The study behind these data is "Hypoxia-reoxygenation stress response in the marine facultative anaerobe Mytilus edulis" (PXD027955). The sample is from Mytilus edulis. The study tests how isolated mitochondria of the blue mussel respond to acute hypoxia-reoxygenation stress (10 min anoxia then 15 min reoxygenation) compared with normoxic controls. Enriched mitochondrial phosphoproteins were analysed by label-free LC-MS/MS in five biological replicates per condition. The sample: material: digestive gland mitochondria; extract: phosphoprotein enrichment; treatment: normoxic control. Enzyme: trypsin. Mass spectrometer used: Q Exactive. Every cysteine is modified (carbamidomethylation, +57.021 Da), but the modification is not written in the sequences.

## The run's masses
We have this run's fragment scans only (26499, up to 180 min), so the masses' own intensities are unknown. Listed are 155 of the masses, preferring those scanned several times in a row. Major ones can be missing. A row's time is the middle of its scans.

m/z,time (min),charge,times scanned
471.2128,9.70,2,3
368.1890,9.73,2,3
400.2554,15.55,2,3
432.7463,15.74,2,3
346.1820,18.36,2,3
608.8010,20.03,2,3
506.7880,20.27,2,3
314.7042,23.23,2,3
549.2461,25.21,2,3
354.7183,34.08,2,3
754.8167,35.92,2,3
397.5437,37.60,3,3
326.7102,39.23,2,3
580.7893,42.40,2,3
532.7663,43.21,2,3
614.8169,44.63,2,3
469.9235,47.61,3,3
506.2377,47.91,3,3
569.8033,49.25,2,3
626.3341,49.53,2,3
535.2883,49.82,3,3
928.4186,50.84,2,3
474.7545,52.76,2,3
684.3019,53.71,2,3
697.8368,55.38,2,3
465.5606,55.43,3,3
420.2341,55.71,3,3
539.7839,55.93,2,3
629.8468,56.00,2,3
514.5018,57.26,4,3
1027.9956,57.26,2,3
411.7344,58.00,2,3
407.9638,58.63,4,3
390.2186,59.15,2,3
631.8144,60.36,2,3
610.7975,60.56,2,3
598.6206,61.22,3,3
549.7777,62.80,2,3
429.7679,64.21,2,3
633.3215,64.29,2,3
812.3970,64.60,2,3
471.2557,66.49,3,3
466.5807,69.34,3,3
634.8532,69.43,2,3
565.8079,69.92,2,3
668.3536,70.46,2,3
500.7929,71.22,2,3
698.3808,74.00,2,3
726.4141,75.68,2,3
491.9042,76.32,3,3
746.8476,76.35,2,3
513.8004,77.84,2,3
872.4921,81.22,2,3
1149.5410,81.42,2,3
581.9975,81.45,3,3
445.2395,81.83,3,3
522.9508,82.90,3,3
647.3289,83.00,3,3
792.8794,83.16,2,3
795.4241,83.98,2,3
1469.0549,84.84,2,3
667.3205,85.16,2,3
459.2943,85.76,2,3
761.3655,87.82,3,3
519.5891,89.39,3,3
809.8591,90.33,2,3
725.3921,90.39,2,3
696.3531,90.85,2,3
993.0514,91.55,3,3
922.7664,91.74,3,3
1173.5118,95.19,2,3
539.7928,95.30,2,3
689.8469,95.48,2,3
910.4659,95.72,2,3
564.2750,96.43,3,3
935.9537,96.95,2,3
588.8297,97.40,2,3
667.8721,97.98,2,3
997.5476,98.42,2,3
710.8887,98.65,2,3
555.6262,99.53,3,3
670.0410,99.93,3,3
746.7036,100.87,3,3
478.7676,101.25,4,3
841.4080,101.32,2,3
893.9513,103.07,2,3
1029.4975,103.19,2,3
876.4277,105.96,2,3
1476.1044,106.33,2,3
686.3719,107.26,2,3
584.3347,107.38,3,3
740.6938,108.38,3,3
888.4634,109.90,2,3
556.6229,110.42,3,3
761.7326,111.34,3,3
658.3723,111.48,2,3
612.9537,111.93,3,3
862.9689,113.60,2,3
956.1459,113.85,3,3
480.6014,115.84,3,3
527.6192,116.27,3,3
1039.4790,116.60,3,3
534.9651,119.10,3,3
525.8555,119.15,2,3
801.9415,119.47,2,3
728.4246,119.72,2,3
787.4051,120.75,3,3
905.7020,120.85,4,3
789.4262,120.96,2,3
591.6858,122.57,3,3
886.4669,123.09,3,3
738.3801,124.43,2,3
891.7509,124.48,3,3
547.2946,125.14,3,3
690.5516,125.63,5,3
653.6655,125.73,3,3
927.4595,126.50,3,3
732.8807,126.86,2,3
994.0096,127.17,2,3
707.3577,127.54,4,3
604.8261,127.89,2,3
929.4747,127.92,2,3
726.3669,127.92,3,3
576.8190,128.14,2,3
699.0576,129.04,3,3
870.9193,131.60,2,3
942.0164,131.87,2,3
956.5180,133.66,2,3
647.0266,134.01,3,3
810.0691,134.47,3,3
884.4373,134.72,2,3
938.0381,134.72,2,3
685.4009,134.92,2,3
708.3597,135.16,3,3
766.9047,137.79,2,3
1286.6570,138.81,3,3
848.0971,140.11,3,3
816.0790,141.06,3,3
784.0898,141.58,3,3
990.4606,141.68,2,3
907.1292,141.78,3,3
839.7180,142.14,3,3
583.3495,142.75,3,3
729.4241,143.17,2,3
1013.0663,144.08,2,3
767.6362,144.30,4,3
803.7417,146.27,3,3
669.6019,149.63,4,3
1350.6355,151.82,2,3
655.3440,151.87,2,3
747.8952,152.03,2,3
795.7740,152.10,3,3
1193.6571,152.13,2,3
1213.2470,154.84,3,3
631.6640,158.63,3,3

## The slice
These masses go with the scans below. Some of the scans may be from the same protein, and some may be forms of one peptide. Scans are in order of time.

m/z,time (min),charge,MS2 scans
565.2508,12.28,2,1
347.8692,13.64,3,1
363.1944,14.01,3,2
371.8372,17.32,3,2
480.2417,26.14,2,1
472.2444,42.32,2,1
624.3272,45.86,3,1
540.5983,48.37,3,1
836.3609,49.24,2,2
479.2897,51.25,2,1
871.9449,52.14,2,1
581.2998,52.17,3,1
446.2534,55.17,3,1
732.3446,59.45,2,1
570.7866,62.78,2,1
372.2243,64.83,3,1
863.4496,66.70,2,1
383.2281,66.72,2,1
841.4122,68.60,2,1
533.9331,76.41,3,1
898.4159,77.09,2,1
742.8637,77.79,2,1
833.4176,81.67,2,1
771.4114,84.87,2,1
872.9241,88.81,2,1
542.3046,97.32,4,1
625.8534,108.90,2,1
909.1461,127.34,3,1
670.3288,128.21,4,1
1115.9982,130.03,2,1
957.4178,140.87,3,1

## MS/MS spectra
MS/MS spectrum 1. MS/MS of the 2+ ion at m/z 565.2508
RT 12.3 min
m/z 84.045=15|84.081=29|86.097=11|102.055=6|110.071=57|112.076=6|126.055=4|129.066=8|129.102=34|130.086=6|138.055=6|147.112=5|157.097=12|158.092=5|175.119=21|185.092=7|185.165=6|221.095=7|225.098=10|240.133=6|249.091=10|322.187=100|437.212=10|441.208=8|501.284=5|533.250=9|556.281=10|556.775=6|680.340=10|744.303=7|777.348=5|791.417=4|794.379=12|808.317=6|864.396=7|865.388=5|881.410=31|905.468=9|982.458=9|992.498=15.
Peak annotations: 175.119 [y1], 322.187 [y2], 437.212 [y3], 680.340 [y5], 794.379 [y6], 881.410 [y7], 441.208 [y7 2+], 982.458 [y8], 249.091 [b2], 808.317 [b7], 158.092 [y1-NH3], 777.348 [y6-NH3], 185.092 [b2-CH4SO], 221.095 [a2], 533.250 [precursor-CH4SO 2+], 84.081 [immonium K-NH3]
Sequence: M(ox)TSNDKDFR [0.99]
Source protein: CAND1 (MEDL_44298, A0A8S3TDR3)

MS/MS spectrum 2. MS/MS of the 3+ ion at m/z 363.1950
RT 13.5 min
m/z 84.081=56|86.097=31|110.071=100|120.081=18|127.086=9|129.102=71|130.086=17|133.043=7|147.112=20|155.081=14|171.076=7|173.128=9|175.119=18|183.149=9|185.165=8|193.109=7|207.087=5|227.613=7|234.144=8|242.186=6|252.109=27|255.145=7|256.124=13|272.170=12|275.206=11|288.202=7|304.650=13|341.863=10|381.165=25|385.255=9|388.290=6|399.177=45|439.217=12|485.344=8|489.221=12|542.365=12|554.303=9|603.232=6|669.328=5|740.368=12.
Peak annotations: 147.112 [y1], 275.206 [y2], 388.290 [y3], 485.344 [y4], 542.365 [y5], 252.109 [b2], 399.177 [b3], 603.232 [b5], 129.102 [y1-H2O], 130.086 [y1-NH3], 381.165 [b3-H2O], 341.863 [precursor-CH4SO 3+], 127.086 [int GP-CO], 155.081 [int GP], 242.186 [int LK], 84.081 [immonium K-NH3], 86.097 [immonium L/I], 110.071 [immonium H], 120.081 [immonium F]
Sequence: HNFM(ox)GPLKK [0.99]
Source protein: RP-L3e (MEDL_31145, A0A8S3S6J4)

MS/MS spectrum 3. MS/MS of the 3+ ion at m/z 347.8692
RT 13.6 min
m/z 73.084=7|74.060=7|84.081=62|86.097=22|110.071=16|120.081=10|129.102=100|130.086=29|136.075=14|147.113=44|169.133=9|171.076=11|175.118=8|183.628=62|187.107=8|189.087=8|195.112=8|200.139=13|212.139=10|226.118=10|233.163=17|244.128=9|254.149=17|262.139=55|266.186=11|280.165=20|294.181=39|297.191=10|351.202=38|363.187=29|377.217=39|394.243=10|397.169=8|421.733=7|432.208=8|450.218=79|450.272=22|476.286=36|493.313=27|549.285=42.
Peak annotations: 147.113 [y1], 74.060 [y1 2+], 262.139 [y2], 363.187 [y3], 450.218 [y4], 549.285 [y5], 421.733 [y8 2+], 200.139 [b2], 297.191 [b3], 394.243 [b4], 493.313 [b5], 129.102 [y1-H2O], 130.086 [y1-NH3], 244.128 [y2-H2O], 432.208 [y4-H2O], 280.165 [b3-NH3], 377.217 [b4-NH3], 476.286 [b5-NH3], 171.076 [int ST-H2O], 187.107 [int VS], 189.087 [int ST], 195.112 [int PP], 294.181 [int PPV], 84.081 [immonium K-NH3]
Sequence: AKPPVVSTDK [0.99]
Source protein: Uncharacterized protein (MEDL_51380, A0A8S3UDI1)

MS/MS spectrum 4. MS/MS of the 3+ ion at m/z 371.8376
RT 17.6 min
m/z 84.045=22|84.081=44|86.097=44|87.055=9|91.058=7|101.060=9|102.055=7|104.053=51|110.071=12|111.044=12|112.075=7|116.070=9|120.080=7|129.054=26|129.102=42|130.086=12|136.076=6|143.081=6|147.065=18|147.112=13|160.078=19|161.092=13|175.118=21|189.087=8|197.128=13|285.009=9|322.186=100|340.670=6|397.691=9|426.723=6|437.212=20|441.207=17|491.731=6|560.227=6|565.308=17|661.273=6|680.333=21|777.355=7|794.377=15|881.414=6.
Against scan 1, the neutral mass is about 16.00 Da lighter. Recurring here: that scan's y1, y2, y3, y5, y6, y7 and y7 2+.
Peak annotations: 175.118 [y1], 322.186 [y2], 437.212 [y3], 565.308 [y4], 680.333 [y5], 340.670 [y5 2+], 794.377 [y6], 397.691 [y6 2+], 881.414 [y7], 441.207 [y7 2+], 491.731 [y8 2+], 777.355 [y6-NH3], 161.092 [int TS-CO], 189.087 [int TS], 84.081 [immonium K-NH3], 87.055 [immonium N], 104.053 [immonium M], 120.080 [immonium F]
Sequence: MTSNDKDFR [0.99]
Source protein: CAND1 (MEDL_44298, A0A8S3TDR3)

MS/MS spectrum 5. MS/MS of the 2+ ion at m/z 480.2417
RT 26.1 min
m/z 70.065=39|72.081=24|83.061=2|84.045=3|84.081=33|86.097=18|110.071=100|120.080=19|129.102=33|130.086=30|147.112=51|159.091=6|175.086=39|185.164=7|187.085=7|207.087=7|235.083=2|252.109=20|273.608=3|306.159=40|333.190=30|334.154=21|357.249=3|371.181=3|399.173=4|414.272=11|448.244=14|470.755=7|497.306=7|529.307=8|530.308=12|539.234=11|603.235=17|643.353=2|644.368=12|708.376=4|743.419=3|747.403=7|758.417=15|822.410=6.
Against scan 2, the neutral mass is about 128.09 Da lighter. Recurring here: scan 2's b2, b3, b5 and y1. Shifted by that mass: that scan's y4 to 357.249 (y3 here), y5 to 414.272 (y4 here).
Peak annotations: 147.112 [y1], 357.249 [y3], 414.272 [y4], 708.376 [y6], 822.410 [y7], 252.109 [b2], 399.173 [b3], 273.608 [b4 2+], 603.235 [b5], 129.102 [y1-H2O], 130.086 [y1-NH3], 497.306 [y5-CH4SO], 758.417 [y7-CH4SO], 235.083 [b2-NH3], 539.234 [b5-CH4SO], 371.181 [a3], 448.244 [precursor-CH4SO 2+], 70.065 [immonium P], 84.081 [immonium K-NH3], 86.097 [immonium L/I], 110.071 [immonium H], 120.080 [immonium F]
Sequence: HNFM(ox)GPLK [0.99]
Source protein: RP-L3e (MEDL_31145, A0A8S3S6J4)

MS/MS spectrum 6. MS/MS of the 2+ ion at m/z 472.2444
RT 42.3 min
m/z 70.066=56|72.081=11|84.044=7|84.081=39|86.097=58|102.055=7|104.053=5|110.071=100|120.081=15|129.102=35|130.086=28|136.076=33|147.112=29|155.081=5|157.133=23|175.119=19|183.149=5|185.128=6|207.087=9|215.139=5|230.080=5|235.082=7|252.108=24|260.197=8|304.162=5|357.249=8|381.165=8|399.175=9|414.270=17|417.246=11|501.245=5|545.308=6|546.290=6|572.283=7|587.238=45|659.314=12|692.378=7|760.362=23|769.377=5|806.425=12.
Compared with scan 5, this peptide measures about 15.99 Da lighter. The peaks in common include that scan's b2, b3, y1, y3 and y4. Moved by the same mass: that scan's b5 to 587.238, y6 to 692.378, y7 to 806.425.
Peak annotations: 147.112 [y1], 260.197 [y2], 357.249 [y3], 414.270 [y4], 545.308 [y5], 692.378 [y6], 806.425 [y7], 252.108 [b2], 399.175 [b3], 587.238 [b5], 129.102 [y1-H2O], 130.086 [y1-NH3], 235.082 [b2-NH3], 381.165 [b3-H2O], 155.081 [int GP], 70.066 [immonium P], 84.081 [immonium K-NH3], 86.097 [immonium L/I], 104.053 [immonium M], 110.071 [immonium H], 120.081 [immonium F]
Sequence: HNFMGPLK [0.99]
Source protein: RP-L3e (MEDL_31145, A0A8S3S6J4)

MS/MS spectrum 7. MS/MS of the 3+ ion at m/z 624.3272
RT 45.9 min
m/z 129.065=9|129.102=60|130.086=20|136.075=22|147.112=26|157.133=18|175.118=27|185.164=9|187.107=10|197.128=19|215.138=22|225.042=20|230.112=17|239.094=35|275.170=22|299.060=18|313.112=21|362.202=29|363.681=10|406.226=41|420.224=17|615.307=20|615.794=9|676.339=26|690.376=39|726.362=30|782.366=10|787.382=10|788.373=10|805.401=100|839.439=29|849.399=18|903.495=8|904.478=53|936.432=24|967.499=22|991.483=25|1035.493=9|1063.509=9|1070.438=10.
Peak annotations: 147.112 [y1], 275.170 [y2], 362.202 [y3], 690.376 [y7], 805.401 [y8], 726.362 [b6], 363.681 [b6 2+], 839.439 [b7], 420.224 [b7 2+], 967.499 [b8], 129.102 [y1-H2O], 130.086 [y1-NH3], 788.373 [y8-NH3], 903.495 [b8-CH4SO], 197.128 [int TI-H2O], 215.138 [int TI]
Sequence: KAHIM(ox)EIQVN(deam)GGTISQK [0.90]
Source protein: RP-L3e (MEDL_31145, A0A8S3S6J4)

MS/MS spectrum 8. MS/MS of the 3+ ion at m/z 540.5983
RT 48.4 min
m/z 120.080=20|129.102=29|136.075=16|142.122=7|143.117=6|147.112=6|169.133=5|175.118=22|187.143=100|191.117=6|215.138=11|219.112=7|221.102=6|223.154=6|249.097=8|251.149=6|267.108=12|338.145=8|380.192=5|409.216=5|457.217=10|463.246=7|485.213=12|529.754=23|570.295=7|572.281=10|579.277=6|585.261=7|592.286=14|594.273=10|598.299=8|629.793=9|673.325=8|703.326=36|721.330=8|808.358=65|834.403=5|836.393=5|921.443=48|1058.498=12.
Peak annotations: 175.118 [y1], 463.246 [y3], 592.286 [y4], 721.330 [y5], 808.358 [y6], 921.443 [y7], 1058.498 [y8], 529.754 [y8 2+], 594.273 [y9 2+], 629.793 [y10 2+], 703.326 [y11 2+], 215.138 [b2], 579.277 [b10 2+], 187.143 [a2], 191.117 [int FA-CO], 219.112 [int FA], 223.154 [int HL-CO], 249.097 [int EH-H2O], 251.149 [int HL], 267.108 [int EH], 338.145 [int AEH], 380.192 [int EHL], 485.213 [int FAEH], 120.080 [immonium F]
Sequence: TIFAEHLSEECKR [0.99]
Source protein: RP-L3e (MEDL_31145, A0A8S3S6J4)

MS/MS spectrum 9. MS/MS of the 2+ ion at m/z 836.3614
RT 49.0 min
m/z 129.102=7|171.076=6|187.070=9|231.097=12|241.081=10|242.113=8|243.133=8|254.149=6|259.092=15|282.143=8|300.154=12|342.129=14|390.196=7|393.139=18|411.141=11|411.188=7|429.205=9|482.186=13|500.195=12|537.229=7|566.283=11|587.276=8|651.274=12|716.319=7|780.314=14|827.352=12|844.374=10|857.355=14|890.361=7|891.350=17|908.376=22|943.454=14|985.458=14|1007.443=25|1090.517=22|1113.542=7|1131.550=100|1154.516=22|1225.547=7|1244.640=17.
Peak annotations: 390.196 [y3], 537.229 [y4], 651.274 [y5], 780.314 [y6], 908.376 [y7], 1007.443 [y8], 1154.516 [y9], 1225.547 [y10], 259.092 [b2], 129.102 [y1-H2O], 587.276 [y5-CH4SO], 716.319 [y6-CH4SO], 844.374 [y7-CH4SO], 890.361 [y7-H2O], 891.350 [y7-NH3], 1090.517 [y9-CH4SO], 241.081 [b2-H2O], 342.129 [b3-H2O], 500.195 [b5-H2O], 231.097 [a2], 827.352 [precursor-H2O 2+]
Sequence: EETSAFVQENM(ox)NEK [0.99]
Source protein: Uncharacterized protein (MEDL_51380, A0A8S3UDI1)

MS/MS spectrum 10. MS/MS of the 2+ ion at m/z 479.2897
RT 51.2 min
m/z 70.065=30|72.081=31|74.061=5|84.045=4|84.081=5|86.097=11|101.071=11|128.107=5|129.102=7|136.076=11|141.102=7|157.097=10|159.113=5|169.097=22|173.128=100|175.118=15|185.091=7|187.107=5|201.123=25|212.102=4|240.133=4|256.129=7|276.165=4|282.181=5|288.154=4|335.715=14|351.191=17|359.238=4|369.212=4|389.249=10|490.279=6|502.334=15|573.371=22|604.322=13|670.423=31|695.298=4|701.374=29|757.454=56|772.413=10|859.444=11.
Peak annotations: 175.118 [y1], 276.165 [y2], 389.249 [y3], 502.334 [y4], 573.371 [y5], 670.423 [y6], 335.715 [y6 2+], 757.454 [y7], 201.123 [b2], 288.154 [b3], 74.061 [a1], 173.128 [a2], 141.102 [int PA-CO], 157.097 [int SP-CO], 159.113 [int VS-CO], 169.097 [int PA], 185.091 [int SP], 187.107 [int VS], 256.129 [int SPA], 282.181 [int PAL], 369.212 [int SPAL], 70.065 [immonium P], 72.081 [immonium V], 86.097 [immonium L/I]
Sequence: TVSPALITR [0.99]
Source protein: CAND1 (MEDL_44298, A0A8S3TDR3)

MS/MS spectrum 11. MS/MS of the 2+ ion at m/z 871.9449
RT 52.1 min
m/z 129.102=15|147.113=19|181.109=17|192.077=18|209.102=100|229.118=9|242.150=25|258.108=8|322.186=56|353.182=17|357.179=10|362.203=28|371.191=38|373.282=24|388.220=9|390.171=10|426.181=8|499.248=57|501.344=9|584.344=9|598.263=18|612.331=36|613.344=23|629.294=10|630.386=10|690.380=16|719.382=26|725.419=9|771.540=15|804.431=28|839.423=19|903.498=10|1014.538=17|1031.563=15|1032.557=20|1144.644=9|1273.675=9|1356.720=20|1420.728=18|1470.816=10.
Peak annotations: 147.113 [y1], 362.203 [y3], 690.380 [y7], 804.431 [y8], 903.498 [y9], 1031.563 [y10], 1144.644 [y11], 1273.675 [y12], 1420.728 [y13], 209.102 [b2], 322.186 [b3], 598.263 [b5], 839.423 [b7], 129.102 [y1-H2O], 1014.538 [y10-NH3], 1356.720 [y13-CH4SO], 181.109 [a2], 242.150 [int IQ], 353.182 [int EIQ-H2O], 371.191 [int EIQ], 390.171 [int IM(ox)E], 1032.557 [y10 13C]
Sequence: AHIM(ox)EIQVNGGTISQK at M+1 [0.99]
Source protein: RP-L3e (MEDL_31145, A0A8S3S6J4)

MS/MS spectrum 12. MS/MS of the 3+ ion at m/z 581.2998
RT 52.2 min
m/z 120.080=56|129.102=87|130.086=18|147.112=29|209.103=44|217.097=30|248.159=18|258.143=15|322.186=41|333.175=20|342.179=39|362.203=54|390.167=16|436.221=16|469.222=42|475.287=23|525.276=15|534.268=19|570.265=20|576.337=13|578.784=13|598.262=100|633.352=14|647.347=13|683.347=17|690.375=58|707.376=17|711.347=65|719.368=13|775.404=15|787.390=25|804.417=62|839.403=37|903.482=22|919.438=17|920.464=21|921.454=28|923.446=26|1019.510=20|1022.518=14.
Compared with scan 7, the neutral mass is about 129.08 Da lighter. Recurring here: scan 7's y1, y3 and y7.
Peak annotations: 147.112 [y1], 362.203 [y3], 475.287 [y4], 576.337 [y5], 633.352 [y6], 690.375 [y7], 804.417 [y8], 903.482 [y9], 209.103 [b2], 322.186 [b3], 469.222 [b4], 598.262 [b5], 711.347 [b6], 839.403 [b7], 129.102 [y1-H2O], 130.086 [y1-NH3], 258.143 [y2-NH3], 787.390 [y8-NH3], 534.268 [b5-CH4SO], 647.347 [b6-CH4SO], 775.404 [b7-CH4SO], 920.464 [b8-H2O], 921.454 [b8-NH3], 570.265 [a5], 683.347 [a6], 390.167 [int IM(ox)E]
Sequence: AHIM(ox)EIQVNGGTISQK [0.99]
Source protein: RP-L3e (MEDL_31145, A0A8S3S6J4)
Another precursor seems to contribute: IKADRDNHVLHVTDTGIGMTK, 4+, precursor 581.06. Ions: 248.159 [y2], 436.221 [y4], 707.376 [y7], 923.446 [y9], 1022.518 [y10]

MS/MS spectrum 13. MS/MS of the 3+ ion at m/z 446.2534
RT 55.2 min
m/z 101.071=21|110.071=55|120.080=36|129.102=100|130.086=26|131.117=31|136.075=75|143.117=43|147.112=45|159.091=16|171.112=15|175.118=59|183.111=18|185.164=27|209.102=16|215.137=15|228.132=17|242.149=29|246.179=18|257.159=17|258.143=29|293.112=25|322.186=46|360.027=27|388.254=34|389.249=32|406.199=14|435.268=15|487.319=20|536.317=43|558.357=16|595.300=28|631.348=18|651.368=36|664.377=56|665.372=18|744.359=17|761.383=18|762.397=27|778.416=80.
Peak annotations: 147.112 [y1], 388.254 [y3], 487.319 [y4], 558.357 [y5], 322.186 [b3], 435.268 [b4], 595.300 [b5], 129.102 [y1-H2O], 130.086 [y1-NH3], 257.159 [y2-H2O], 258.143 [y2-NH3], 101.071 [immonium Q], 110.071 [immonium H]
Sequence: LAHLCPSAVLQK [0.99]
Source protein: CAND1 (MEDL_44298, A0A8S3TDR3)

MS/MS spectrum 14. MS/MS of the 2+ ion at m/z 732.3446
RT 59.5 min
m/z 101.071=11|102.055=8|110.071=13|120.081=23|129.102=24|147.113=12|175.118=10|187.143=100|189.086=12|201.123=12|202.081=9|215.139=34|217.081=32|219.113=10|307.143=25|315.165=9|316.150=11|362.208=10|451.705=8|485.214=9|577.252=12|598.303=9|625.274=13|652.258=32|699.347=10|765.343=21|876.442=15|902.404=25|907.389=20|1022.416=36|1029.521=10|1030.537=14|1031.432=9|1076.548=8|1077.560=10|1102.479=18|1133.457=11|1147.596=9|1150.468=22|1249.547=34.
Relative to scan 8, the neutral mass is about 156.10 Da lighter. Recurring here: scan 8's b2. Moved by the same mass, divided by the ion's charge: scan 8's y3 to 307.143 (y2 here), y6 to 652.258 (y5 here), y7 to 765.343 (y6 here), y8 to 902.404 (y7 here), y8 2+ to 451.705 (y7 2+ here).
Peak annotations: 147.113 [y1], 307.143 [y2], 652.258 [y5], 765.343 [y6], 902.404 [y7], 451.705 [y7 2+], 1102.479 [y9], 1249.547 [y10], 625.274 [y10 2+], 215.139 [b2], 362.208 [b3], 699.347 [b6], 129.102 [y1-H2O], 187.143 [a2], 189.086 [int SE-CO], 201.123 [int LS], 217.081 [int SE], 219.113 [int FA], 485.214 [int FAEH], 102.055 [immonium E], 110.071 [immonium H], 120.081 [immonium F]
Sequence: TIFAEHLSEECK [0.99]
Source protein: RP-L3e (MEDL_31145, A0A8S3S6J4)

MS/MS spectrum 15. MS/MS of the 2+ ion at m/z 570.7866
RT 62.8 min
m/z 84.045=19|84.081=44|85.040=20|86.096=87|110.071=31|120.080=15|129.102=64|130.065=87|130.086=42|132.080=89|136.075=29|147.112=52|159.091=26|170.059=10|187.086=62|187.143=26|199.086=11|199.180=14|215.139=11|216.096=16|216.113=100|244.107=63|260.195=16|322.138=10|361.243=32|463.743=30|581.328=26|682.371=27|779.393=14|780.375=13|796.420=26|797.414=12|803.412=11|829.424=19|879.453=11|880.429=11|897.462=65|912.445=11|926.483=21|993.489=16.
Peak annotations: 147.112 [y1], 260.195 [y2], 361.243 [y3], 581.328 [y5], 682.371 [y6], 796.420 [y7], 897.462 [y8], 244.107 [b2], 129.102 [y1-H2O], 130.086 [y1-NH3], 779.393 [y7-NH3], 879.453 [y8-H2O], 880.429 [y8-NH3], 216.113 [a2], 187.143 [int TI-CO], 215.139 [int TI], 216.096 [int TN], 322.138 [int TGY], 84.081 [immonium K-NH3], 86.096 [immonium L/I], 136.075 [immonium Y], 159.091 [immonium W]
Sequence: GWTNTGYTIK [0.99]
Source protein: Uncharacterized protein (MEDL_51380, A0A8S3UDI1)

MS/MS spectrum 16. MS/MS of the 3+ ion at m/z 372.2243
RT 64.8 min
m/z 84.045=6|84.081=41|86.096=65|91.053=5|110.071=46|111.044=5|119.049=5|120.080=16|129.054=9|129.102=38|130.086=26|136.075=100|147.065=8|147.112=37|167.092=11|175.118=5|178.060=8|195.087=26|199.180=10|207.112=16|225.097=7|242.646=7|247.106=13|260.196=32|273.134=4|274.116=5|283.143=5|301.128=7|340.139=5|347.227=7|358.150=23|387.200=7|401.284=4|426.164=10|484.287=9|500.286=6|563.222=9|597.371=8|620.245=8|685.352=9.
Peak annotations: 147.112 [y1], 260.196 [y2], 347.227 [y3], 484.287 [y4], 242.646 [y4 2+], 597.371 [y5], 129.102 [y1-H2O], 130.086 [y1-NH3], 274.116 [b2-H2O], 387.200 [b3-H2O], 500.286 [b4-H2O], 225.097 [int HS], 84.045 [immonium Q-NH3], 84.081 [immonium K-NH3], 86.096 [immonium L/I], 110.071 [immonium H], 136.075 [immonium Y]
Sequence: QYLLLHSLK [0.99]
Source protein: CAND1 (MEDL_44298, A0A8S3TDR3)

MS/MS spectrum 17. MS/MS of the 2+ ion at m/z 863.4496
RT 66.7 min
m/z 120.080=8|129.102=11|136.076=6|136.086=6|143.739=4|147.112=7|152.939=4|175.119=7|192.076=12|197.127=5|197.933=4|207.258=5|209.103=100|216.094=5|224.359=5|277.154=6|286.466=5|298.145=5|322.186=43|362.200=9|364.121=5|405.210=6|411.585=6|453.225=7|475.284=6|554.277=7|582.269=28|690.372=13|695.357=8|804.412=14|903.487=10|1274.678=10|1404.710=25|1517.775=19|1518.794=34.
Relative to scan 12, this peptide measures about 15.99 Da lighter. Shared peaks include that scan's b2, b3, y1, y3, y4, y7, y8 and y9. Moved by the same mass: that scan's b4 to 453.225, b5 to 582.269, b6 to 695.357.
Peak annotations: 147.112 [y1], 362.200 [y3], 475.284 [y4], 690.372 [y7], 804.412 [y8], 903.487 [y9], 1404.710 [y13], 1517.775 [y14], 209.103 [b2], 322.186 [b3], 453.225 [b4], 582.269 [b5], 695.357 [b6], 129.102 [y1-H2O], 216.094 [int SQ]
Sequence: AHIMEIQVNGGTISQK [0.99]
Source protein: RP-L3e (MEDL_31145, A0A8S3S6J4)

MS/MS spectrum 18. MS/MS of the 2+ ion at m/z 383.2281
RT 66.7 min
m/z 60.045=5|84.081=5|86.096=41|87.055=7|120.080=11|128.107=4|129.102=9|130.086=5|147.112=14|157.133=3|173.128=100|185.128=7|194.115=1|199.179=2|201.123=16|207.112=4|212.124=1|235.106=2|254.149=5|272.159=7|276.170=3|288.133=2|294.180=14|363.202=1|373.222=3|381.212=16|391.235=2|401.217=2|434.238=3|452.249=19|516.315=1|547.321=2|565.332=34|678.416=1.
Peak annotations: 147.112 [y1], 294.180 [y2], 381.212 [y3], 452.249 [y4], 565.332 [y5], 678.416 [y6], 201.123 [b2], 129.102 [y1-H2O], 130.086 [y1-NH3], 276.170 [y2-H2O], 363.202 [y3-H2O], 434.238 [y4-H2O], 547.321 [y5-H2O], 60.045 [a1], 173.128 [a2], 157.133 [int LA-CO], 185.128 [int LA], 207.112 [int SF-CO], 235.106 [int SF], 254.149 [int LAS-H2O], 272.159 [int LAS], 84.081 [immonium K-NH3], 86.096 [immonium L/I], 120.080 [immonium F]
Sequence: SLLASFK [0.99]
Source protein: RP-L3e (MEDL_31145, A0A8S3S6J4)

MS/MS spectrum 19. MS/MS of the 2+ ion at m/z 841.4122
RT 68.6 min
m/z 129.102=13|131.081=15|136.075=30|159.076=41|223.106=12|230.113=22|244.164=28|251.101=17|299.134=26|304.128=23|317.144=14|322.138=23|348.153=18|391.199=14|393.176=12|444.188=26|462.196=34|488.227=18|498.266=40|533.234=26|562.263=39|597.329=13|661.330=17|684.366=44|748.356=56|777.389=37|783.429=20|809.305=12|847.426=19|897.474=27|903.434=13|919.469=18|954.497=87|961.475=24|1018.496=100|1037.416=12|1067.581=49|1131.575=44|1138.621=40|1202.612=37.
Peak annotations: 244.164 [y2], 391.199 [y3], 562.263 [y5], 661.330 [y6], 748.356 [y7], 847.426 [y8], 961.475 [y9], 1018.496 [y10], 1131.575 [y11], 1202.612 [y12], 159.076 [b2], 230.113 [b3], 317.144 [b4], 129.102 [y1-H2O], 498.266 [y5-CH4SO], 597.329 [y6-CH4SO], 684.366 [y7-CH4SO], 783.429 [y8-CH4SO], 897.474 [y9-CH4SO], 954.497 [y10-CH4SO], 1067.581 [y11-CH4SO], 1138.621 [y12-CH4SO], 299.134 [b4-H2O], 462.196 [b5-H2O], 533.234 [b6-H2O], 131.081 [a2], 223.106 [int SY-CO], 251.101 [int SY], 304.128 [int ASY-H2O], 322.138 [int ASY], 393.176 [int AASY], 136.075 [immonium Y]
Sequence: SAASYALGNVSVGNM(ox)PK [0.99]
Source protein: CAND1 (MEDL_44298, A0A8S3TDR3)

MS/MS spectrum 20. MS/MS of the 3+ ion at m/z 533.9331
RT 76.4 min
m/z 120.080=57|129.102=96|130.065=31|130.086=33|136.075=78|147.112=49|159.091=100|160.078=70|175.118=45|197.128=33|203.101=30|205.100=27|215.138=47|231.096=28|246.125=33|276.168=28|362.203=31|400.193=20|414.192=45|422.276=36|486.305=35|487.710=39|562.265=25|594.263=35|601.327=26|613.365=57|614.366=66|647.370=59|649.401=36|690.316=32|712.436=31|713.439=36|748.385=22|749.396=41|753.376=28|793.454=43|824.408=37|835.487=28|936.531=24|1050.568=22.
Peak annotations: 147.112 [y1], 422.276 [y3], 649.401 [y5], 835.487 [y6], 936.531 [y7], 1050.568 [y8], 129.102 [y1-H2O], 130.086 [y1-NH3], 205.100 [a2], 120.080 [immonium F], 159.091 [immonium W]
Sequence: MTESTNTWNIFKK [0.99]
Source protein: Uncharacterized protein (MEDL_51380, A0A8S3UDI1)

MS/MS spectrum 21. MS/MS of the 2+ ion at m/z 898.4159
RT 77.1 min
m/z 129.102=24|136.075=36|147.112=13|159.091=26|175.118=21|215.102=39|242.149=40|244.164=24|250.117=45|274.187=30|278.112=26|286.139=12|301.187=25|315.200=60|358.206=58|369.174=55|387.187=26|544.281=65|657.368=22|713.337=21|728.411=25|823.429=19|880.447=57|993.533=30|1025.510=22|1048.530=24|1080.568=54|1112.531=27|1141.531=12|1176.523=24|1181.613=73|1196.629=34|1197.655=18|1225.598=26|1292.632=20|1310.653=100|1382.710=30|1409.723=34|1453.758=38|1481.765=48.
Peak annotations: 147.112 [y1], 1176.523 [y10], 278.112 [b2], 129.102 [y1-H2O], 1112.531 [y10-CH4SO], 250.117 [a2], 136.075 [immonium Y]
Sequence: NYGTALSSGM(ox)IYEVM(ox)K [0.60]
Source protein: CAND1 (MEDL_44298, A0A8S3TDR3), if the peptide is right
Another precursor seems to contribute: VDATVETSLGEKYEVR, 2+, precursor 898.45. Ions: 175.118 [y1], 215.102 [b2], 274.187 [y2], 286.139 [b3], 387.187 [b4], 823.429 [y6], 880.447 [y7], 993.533 [y8], 1080.568 [y9], 1181.613 [y10], 1310.653 [y11], 1409.723 [y12]

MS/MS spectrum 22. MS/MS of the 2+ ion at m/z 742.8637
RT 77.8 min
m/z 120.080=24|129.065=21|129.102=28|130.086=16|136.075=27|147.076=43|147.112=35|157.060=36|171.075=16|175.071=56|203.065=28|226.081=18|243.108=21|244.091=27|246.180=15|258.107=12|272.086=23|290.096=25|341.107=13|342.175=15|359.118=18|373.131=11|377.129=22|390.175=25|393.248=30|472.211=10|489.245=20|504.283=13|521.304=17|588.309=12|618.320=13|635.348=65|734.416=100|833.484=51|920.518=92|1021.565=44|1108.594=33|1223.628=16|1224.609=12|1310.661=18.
Peak annotations: 147.112 [y1], 246.180 [y2], 393.248 [y3], 521.304 [y4], 635.348 [y5], 734.416 [y6], 833.484 [y7], 920.518 [y8], 1021.565 [y9], 1108.594 [y10], 1223.628 [y11], 1310.661 [y12], 175.071 [b2], 377.129 [b4], 129.102 [y1-H2O], 130.086 [y1-NH3], 504.283 [y4-NH3], 618.320 [y5-NH3], 157.060 [b2-H2O], 244.091 [b3-H2O], 359.118 [b4-H2O], 147.076 [a2], 203.065 [int SD], 243.108 [int NQ], 272.086 [int SSD-H2O], 290.096 [int SSD], 342.175 [int VNQ], 390.175 [int NQF], 489.245 [int VNQF], 120.080 [immonium F]
Sequence: SSSDSTSVVNQFVK [0.99]
Source protein: CAND1 (MEDL_44298, A0A8S3TDR3)

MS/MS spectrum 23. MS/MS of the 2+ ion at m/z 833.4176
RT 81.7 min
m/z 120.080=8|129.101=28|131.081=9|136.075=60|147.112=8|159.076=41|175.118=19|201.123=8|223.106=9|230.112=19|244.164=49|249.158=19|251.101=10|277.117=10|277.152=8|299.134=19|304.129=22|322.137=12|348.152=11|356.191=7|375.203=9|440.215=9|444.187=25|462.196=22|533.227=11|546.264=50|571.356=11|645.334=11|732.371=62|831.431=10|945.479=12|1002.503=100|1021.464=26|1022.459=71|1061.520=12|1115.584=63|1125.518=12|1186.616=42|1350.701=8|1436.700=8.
Compared with scan 19, this peptide measures about 15.99 Da lighter. Recurring here: scan 19's b2, b3 and y2. Moved by the same mass: that scan's y3 to 375.203, y5 to 546.264, y6 to 645.334, y7 to 732.371, y8 to 831.431.
Peak annotations: 147.112 [y1], 244.164 [y2], 375.203 [y3], 546.264 [y5], 645.334 [y6], 732.371 [y7], 831.431 [y8], 945.479 [y9], 1002.503 [y10], 1115.584 [y11], 1186.616 [y12], 1436.700 [y14], 159.076 [b2], 230.112 [b3], 129.101 [y1-H2O], 299.134 [b4-H2O], 462.196 [b5-H2O], 533.227 [b6-H2O], 131.081 [a2], 223.106 [int SY-CO], 251.101 [int SY], 304.129 [int ASY-H2O], 322.137 [int ASY], 356.191 [int ALGN], 136.075 [immonium Y]
Sequence: SAASYALGNVSVGNMPK [0.99]
Source protein: CAND1 (MEDL_44298, A0A8S3TDR3)

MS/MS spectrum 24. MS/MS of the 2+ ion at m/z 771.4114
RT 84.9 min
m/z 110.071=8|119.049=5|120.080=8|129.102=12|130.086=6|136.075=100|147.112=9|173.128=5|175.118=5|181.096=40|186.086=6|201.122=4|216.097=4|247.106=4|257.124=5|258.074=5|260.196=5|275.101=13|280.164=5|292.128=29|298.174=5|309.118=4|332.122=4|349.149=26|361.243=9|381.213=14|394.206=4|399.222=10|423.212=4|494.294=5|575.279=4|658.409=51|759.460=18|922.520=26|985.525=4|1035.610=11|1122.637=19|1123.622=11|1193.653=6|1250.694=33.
Peak annotations: 147.112 [y1], 260.196 [y2], 361.243 [y3], 658.409 [y6], 759.460 [y7], 922.520 [y8], 1035.610 [y9], 1122.637 [y10], 1250.694 [y12], 292.128 [b2], 349.149 [b3], 129.102 [y1-H2O], 130.086 [y1-NH3], 275.101 [b2-NH3], 332.122 [b3-NH3], 173.128 [int SI-CO], 186.086 [int QG], 201.122 [int SI], 216.097 [int GAS], 257.124 [int QGA], 280.164 [int PSL-H2O], 298.174 [int PSL], 399.222 [int TPSL], 136.075 [immonium Y]
Sequence: YQGASIYTPSLTIK [0.99]
Source protein: Uncharacterized protein (MEDL_51380, A0A8S3UDI1)

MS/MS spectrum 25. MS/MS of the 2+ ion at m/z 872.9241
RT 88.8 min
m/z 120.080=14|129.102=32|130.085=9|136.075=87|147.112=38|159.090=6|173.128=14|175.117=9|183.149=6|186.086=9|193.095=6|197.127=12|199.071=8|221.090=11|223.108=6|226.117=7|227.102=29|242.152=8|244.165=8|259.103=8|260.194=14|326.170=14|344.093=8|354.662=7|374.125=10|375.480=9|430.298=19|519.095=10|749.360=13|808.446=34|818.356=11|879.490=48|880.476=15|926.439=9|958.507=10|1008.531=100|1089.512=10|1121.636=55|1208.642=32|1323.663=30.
Peak annotations: 147.112 [y1], 260.194 [y2], 430.298 [y4], 808.446 [y7], 879.490 [y8], 1008.531 [y9], 1208.642 [y11], 1323.663 [y12], 221.090 [b2], 129.102 [y1-H2O], 130.085 [y1-NH3], 193.095 [a2], 186.086 [int QG], 259.103 [int GGGS], 136.075 [immonium Y]
Sequence: YGGGSDSIEASYQGIIK [0.99]
Source protein: Uncharacterized protein (MEDL_51380, A0A8S3UDI1)

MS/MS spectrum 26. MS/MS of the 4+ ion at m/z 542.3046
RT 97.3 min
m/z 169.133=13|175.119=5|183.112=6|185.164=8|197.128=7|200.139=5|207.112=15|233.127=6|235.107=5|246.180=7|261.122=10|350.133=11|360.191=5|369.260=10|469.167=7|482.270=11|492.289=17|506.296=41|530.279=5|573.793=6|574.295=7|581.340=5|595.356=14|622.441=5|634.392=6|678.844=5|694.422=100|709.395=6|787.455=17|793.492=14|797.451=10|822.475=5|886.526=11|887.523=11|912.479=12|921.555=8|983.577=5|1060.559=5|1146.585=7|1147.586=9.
Peak annotations: 246.180 [y2], 506.296 [y4], 634.392 [y5], 797.451 [y6], 912.479 [y7], 530.279 [y8 2+], 1146.585 [y9], 573.793 [y9 2+], 369.260 [b3], 694.422 [b6], 793.492 [b7], 921.555 [b8], 678.844 [y11-NH3 2+], 185.164 [a2], 207.112 [int SF-CO], 233.127 [int PY-CO], 235.107 [int SF], 261.122 [int PY], 350.133 [int SFD], 360.191 [int PYV], 482.270 [int RPLD], 574.295 [y9 2+ 13C], 1147.586 [y9 13C]
Sequence: VIRPLDVQVSFDYKPYVK [0.99]
Source protein: CAND1 (MEDL_44298, A0A8S3TDR3)

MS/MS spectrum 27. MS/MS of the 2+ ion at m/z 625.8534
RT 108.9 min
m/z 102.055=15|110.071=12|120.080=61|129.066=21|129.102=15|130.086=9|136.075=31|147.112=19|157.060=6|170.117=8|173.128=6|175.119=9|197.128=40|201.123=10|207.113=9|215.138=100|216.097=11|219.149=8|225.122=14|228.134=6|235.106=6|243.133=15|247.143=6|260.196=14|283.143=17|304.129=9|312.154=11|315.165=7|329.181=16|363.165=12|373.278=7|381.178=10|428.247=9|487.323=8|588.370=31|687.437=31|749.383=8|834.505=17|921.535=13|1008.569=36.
Peak annotations: 147.112 [y1], 260.196 [y2], 373.278 [y3], 487.323 [y4], 588.370 [y5], 687.437 [y6], 834.505 [y7], 921.535 [y8], 1008.569 [y9], 243.133 [b2], 129.102 [y1-H2O], 130.086 [y1-NH3], 225.122 [b2-H2O], 312.154 [b3-H2O], 102.055 [a1], 215.138 [a2], 173.128 [int IS-CO], 201.123 [int IS], 207.113 [int SF-CO], 216.097 [int TN], 219.149 [int FV-CO], 228.134 [int NI], 235.106 [int SF], 247.143 [int FV], 315.165 [int VTN], 329.181 [int TNI], 428.247 [int VTNI], 120.080 [immonium F]
Sequence: EISSFVTNIIK [0.99]
Source protein: CAND1 (MEDL_44298, A0A8S3TDR3)

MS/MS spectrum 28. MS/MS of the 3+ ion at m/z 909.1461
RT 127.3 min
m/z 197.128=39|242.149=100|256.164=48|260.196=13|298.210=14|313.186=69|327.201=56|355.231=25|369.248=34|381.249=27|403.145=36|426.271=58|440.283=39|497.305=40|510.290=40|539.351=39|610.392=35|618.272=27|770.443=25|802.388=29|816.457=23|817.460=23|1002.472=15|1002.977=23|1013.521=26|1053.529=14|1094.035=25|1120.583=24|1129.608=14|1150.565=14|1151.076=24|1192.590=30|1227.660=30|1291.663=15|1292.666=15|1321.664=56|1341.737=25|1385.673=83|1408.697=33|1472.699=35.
Peak annotations: 260.196 [y2], 510.290 [y4], 770.443 [y6], 1013.521 [y8], 1385.673 [y11], 1472.699 [y12], 1094.035 [y19 2+], 1150.565 [y20 2+], 242.149 [b3], 313.186 [b4], 426.271 [b5], 539.351 [b6], 610.392 [b7], 1408.697 [y12-CH4SO], 256.164 [int AAL], 298.210 [int ALL], 355.231 [int VAAL], 369.248 [int AALL], 403.145 [int TDAD], 1151.076 [y20 2+ 13C]
Sequence: AVAALLAITDADKSPQM(ox)NEFLSYIK [0.90]
Source protein: CAND1 (MEDL_44298, A0A8S3TDR3)

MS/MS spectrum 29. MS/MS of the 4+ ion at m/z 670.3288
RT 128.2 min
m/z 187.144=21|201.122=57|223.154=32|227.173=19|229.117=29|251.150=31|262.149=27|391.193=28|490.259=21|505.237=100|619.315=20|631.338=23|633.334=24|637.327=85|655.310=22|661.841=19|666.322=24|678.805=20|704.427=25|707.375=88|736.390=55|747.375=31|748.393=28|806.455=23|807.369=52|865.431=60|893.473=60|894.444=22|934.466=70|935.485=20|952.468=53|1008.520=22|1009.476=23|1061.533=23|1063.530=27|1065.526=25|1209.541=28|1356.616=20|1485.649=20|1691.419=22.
Peak annotations: 262.149 [y2], 391.193 [y3], 505.237 [y4], 633.334 [y5], 747.375 [y6], 894.444 [y7], 1009.476 [y8], 1209.541 [y10], 1356.616 [y11], 678.805 [y11 2+], 1485.649 [y12], 807.369 [y13 2+], 251.150 [b2], 637.327 [b6], 865.431 [b8], 952.468 [b9], 661.841 [b12 2+], 619.315 [b6-H2O], 934.466 [b9-H2O], 223.154 [a2], 201.122 [int SL], 229.117 [int LD]
Sequence: HLDLASLDSIKEFAEDFNKNESR [0.99]
Source protein: RDH13 (MEDL_62962, A0A8S3UZ56)

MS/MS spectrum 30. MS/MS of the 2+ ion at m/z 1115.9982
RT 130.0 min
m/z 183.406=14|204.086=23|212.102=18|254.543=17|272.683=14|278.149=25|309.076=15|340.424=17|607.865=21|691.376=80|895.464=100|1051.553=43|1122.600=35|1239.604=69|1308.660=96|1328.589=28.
Peak annotations: 691.376 [y6], 895.464 [y8], 1051.553 [y10], 1122.600 [y11], 1308.660 [y12], 212.102 [int PN]
Sequence: M(ox)SDESDEIWAGVGFGPNIYK [0.90]
Source protein: Dyp-type peroxidase C-terminal domain-containing protein (MEDL_40324, A0A8S3T675)

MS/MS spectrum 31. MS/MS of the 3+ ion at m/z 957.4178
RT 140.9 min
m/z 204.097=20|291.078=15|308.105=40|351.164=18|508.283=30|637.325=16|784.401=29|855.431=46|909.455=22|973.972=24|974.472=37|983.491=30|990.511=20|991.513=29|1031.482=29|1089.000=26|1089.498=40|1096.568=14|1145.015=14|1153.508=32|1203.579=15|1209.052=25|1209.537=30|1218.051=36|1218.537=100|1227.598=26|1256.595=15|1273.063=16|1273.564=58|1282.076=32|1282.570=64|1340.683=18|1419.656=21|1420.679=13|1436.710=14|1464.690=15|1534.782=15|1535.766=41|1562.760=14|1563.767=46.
Peak annotations: 508.283 [y4], 637.325 [y5], 784.401 [y6], 855.431 [y7], 983.491 [y8], 1096.568 [y9], 1256.595 [y10], 1419.656 [y11], 909.455 [y14 2+], 973.972 [y15 2+], 1031.482 [y16 2+], 1089.000 [y17 2+], 1153.508 [y18 2+], 1218.051 [y19 2+], 1282.076 [y20 2+], 308.105 [b2], 1145.015 [y18-NH3 2+], 1209.052 [y19-H2O 2+], 1209.537 [y19-NH3 2+], 1273.063 [y20-H2O 2+], 1273.564 [y20-NH3 2+], 974.472 [y15 2+ 13C], 1089.498 [y17 2+ 13C], 1282.570 [y20 2+ 13C]
Sequence: FCQEEDDELREYCLQAFESFVR [0.99]
Source protein: CAND1 (MEDL_44298, A0A8S3TDR3)

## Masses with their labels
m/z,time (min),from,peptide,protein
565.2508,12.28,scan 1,M(ox)TSNDKDFR,CAND1 (A0A8S3TDR3)
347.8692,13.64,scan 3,AKPPVVSTDK,Uncharacterized protein (A0A8S3UDI1)
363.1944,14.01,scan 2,HNFM(ox)GPLKK,RP-L3e (A0A8S3S6J4)
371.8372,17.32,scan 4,MTSNDKDFR,CAND1 (A0A8S3TDR3)
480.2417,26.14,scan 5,HNFM(ox)GPLK,RP-L3e (A0A8S3S6J4)
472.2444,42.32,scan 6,HNFMGPLK,RP-L3e (A0A8S3S6J4)
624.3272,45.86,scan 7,KAHIM(ox)EIQVN(deam)GGTISQK,RP-L3e (A0A8S3S6J4)
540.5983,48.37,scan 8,TIFAEHLSEECKR,RP-L3e (A0A8S3S6J4)
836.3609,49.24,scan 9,EETSAFVQENM(ox)NEK,Uncharacterized protein (A0A8S3UDI1)
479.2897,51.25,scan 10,TVSPALITR,CAND1 (A0A8S3TDR3)
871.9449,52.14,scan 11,AHIM(ox)EIQVNGGTISQK at M+1,RP-L3e (A0A8S3S6J4)
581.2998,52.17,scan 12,AHIM(ox)EIQVNGGTISQK,RP-L3e (A0A8S3S6J4)
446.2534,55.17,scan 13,LAHLCPSAVLQK,CAND1 (A0A8S3TDR3)
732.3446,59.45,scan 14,TIFAEHLSEECK,RP-L3e (A0A8S3S6J4)
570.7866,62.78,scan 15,GWTNTGYTIK,Uncharacterized protein (A0A8S3UDI1)
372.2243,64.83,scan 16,QYLLLHSLK,CAND1 (A0A8S3TDR3)
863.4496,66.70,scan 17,AHIMEIQVNGGTISQK,RP-L3e (A0A8S3S6J4)
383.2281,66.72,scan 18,SLLASFK,RP-L3e (A0A8S3S6J4)
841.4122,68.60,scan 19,SAASYALGNVSVGNM(ox)PK,CAND1 (A0A8S3TDR3)
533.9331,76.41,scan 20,MTESTNTWNIFKK,Uncharacterized protein (A0A8S3UDI1)
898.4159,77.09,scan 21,NYGTALSSGM(ox)IYEVM(ox)K (uncertain),"CAND1 (A0A8S3TDR3), if the peptide is right"
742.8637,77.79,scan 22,SSSDSTSVVNQFVK,CAND1 (A0A8S3TDR3)
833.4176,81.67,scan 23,SAASYALGNVSVGNMPK,CAND1 (A0A8S3TDR3)
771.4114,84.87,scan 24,YQGASIYTPSLTIK,Uncharacterized protein (A0A8S3UDI1)
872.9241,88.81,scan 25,YGGGSDSIEASYQGIIK,Uncharacterized protein (A0A8S3UDI1)
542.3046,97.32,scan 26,VIRPLDVQVSFDYKPYVK,CAND1 (A0A8S3TDR3)
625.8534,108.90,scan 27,EISSFVTNIIK,CAND1 (A0A8S3TDR3)
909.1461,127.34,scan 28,AVAALLAITDADKSPQM(ox)NEFLSYIK,CAND1 (A0A8S3TDR3)
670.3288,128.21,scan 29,HLDLASLDSIKEFAEDFNKNESR,RDH13 (A0A8S3UZ56)
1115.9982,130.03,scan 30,M(ox)SDESDEIWAGVGFGPNIYK,Dyp-type peroxidase C-terminal domain-containing protein (A0A8S3T675)
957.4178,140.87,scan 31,FCQEEDDELREYCLQAFESFVR,CAND1 (A0A8S3TDR3)

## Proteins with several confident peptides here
- Scans 1, 4, 10, 13, 16, 19, 22, 23, 26, 27, 28 and 31: 10 peptides of CAND1 (MEDL_44298, A0A8S3TDR3). These scans cover residues 15-23, 261-282, 287-297, 373-381, 546-563, 813-826, 877-893, 909-917, 1138-1149 and 1187-1211 of its 1240 residues. Scan 21 may belong here too.
- Scans 2, 5, 6, 7, 8, 11, 12, 14, 17 and 18: 7 peptides of RP-L3e (MEDL_31145, A0A8S3S6J4). These scans cover residues 104-116, 177-193, 350-356 and 386-394 of its 403 residues.
- Scans 3, 9, 15, 20, 24 and 25: 6 peptides of Uncharacterized protein (MEDL_51380, A0A8S3UDI1). These scans cover residues 203-212, 250-266, 327-340, 496-505, 1573-1585 and 1620-1633 of its 1690 residues.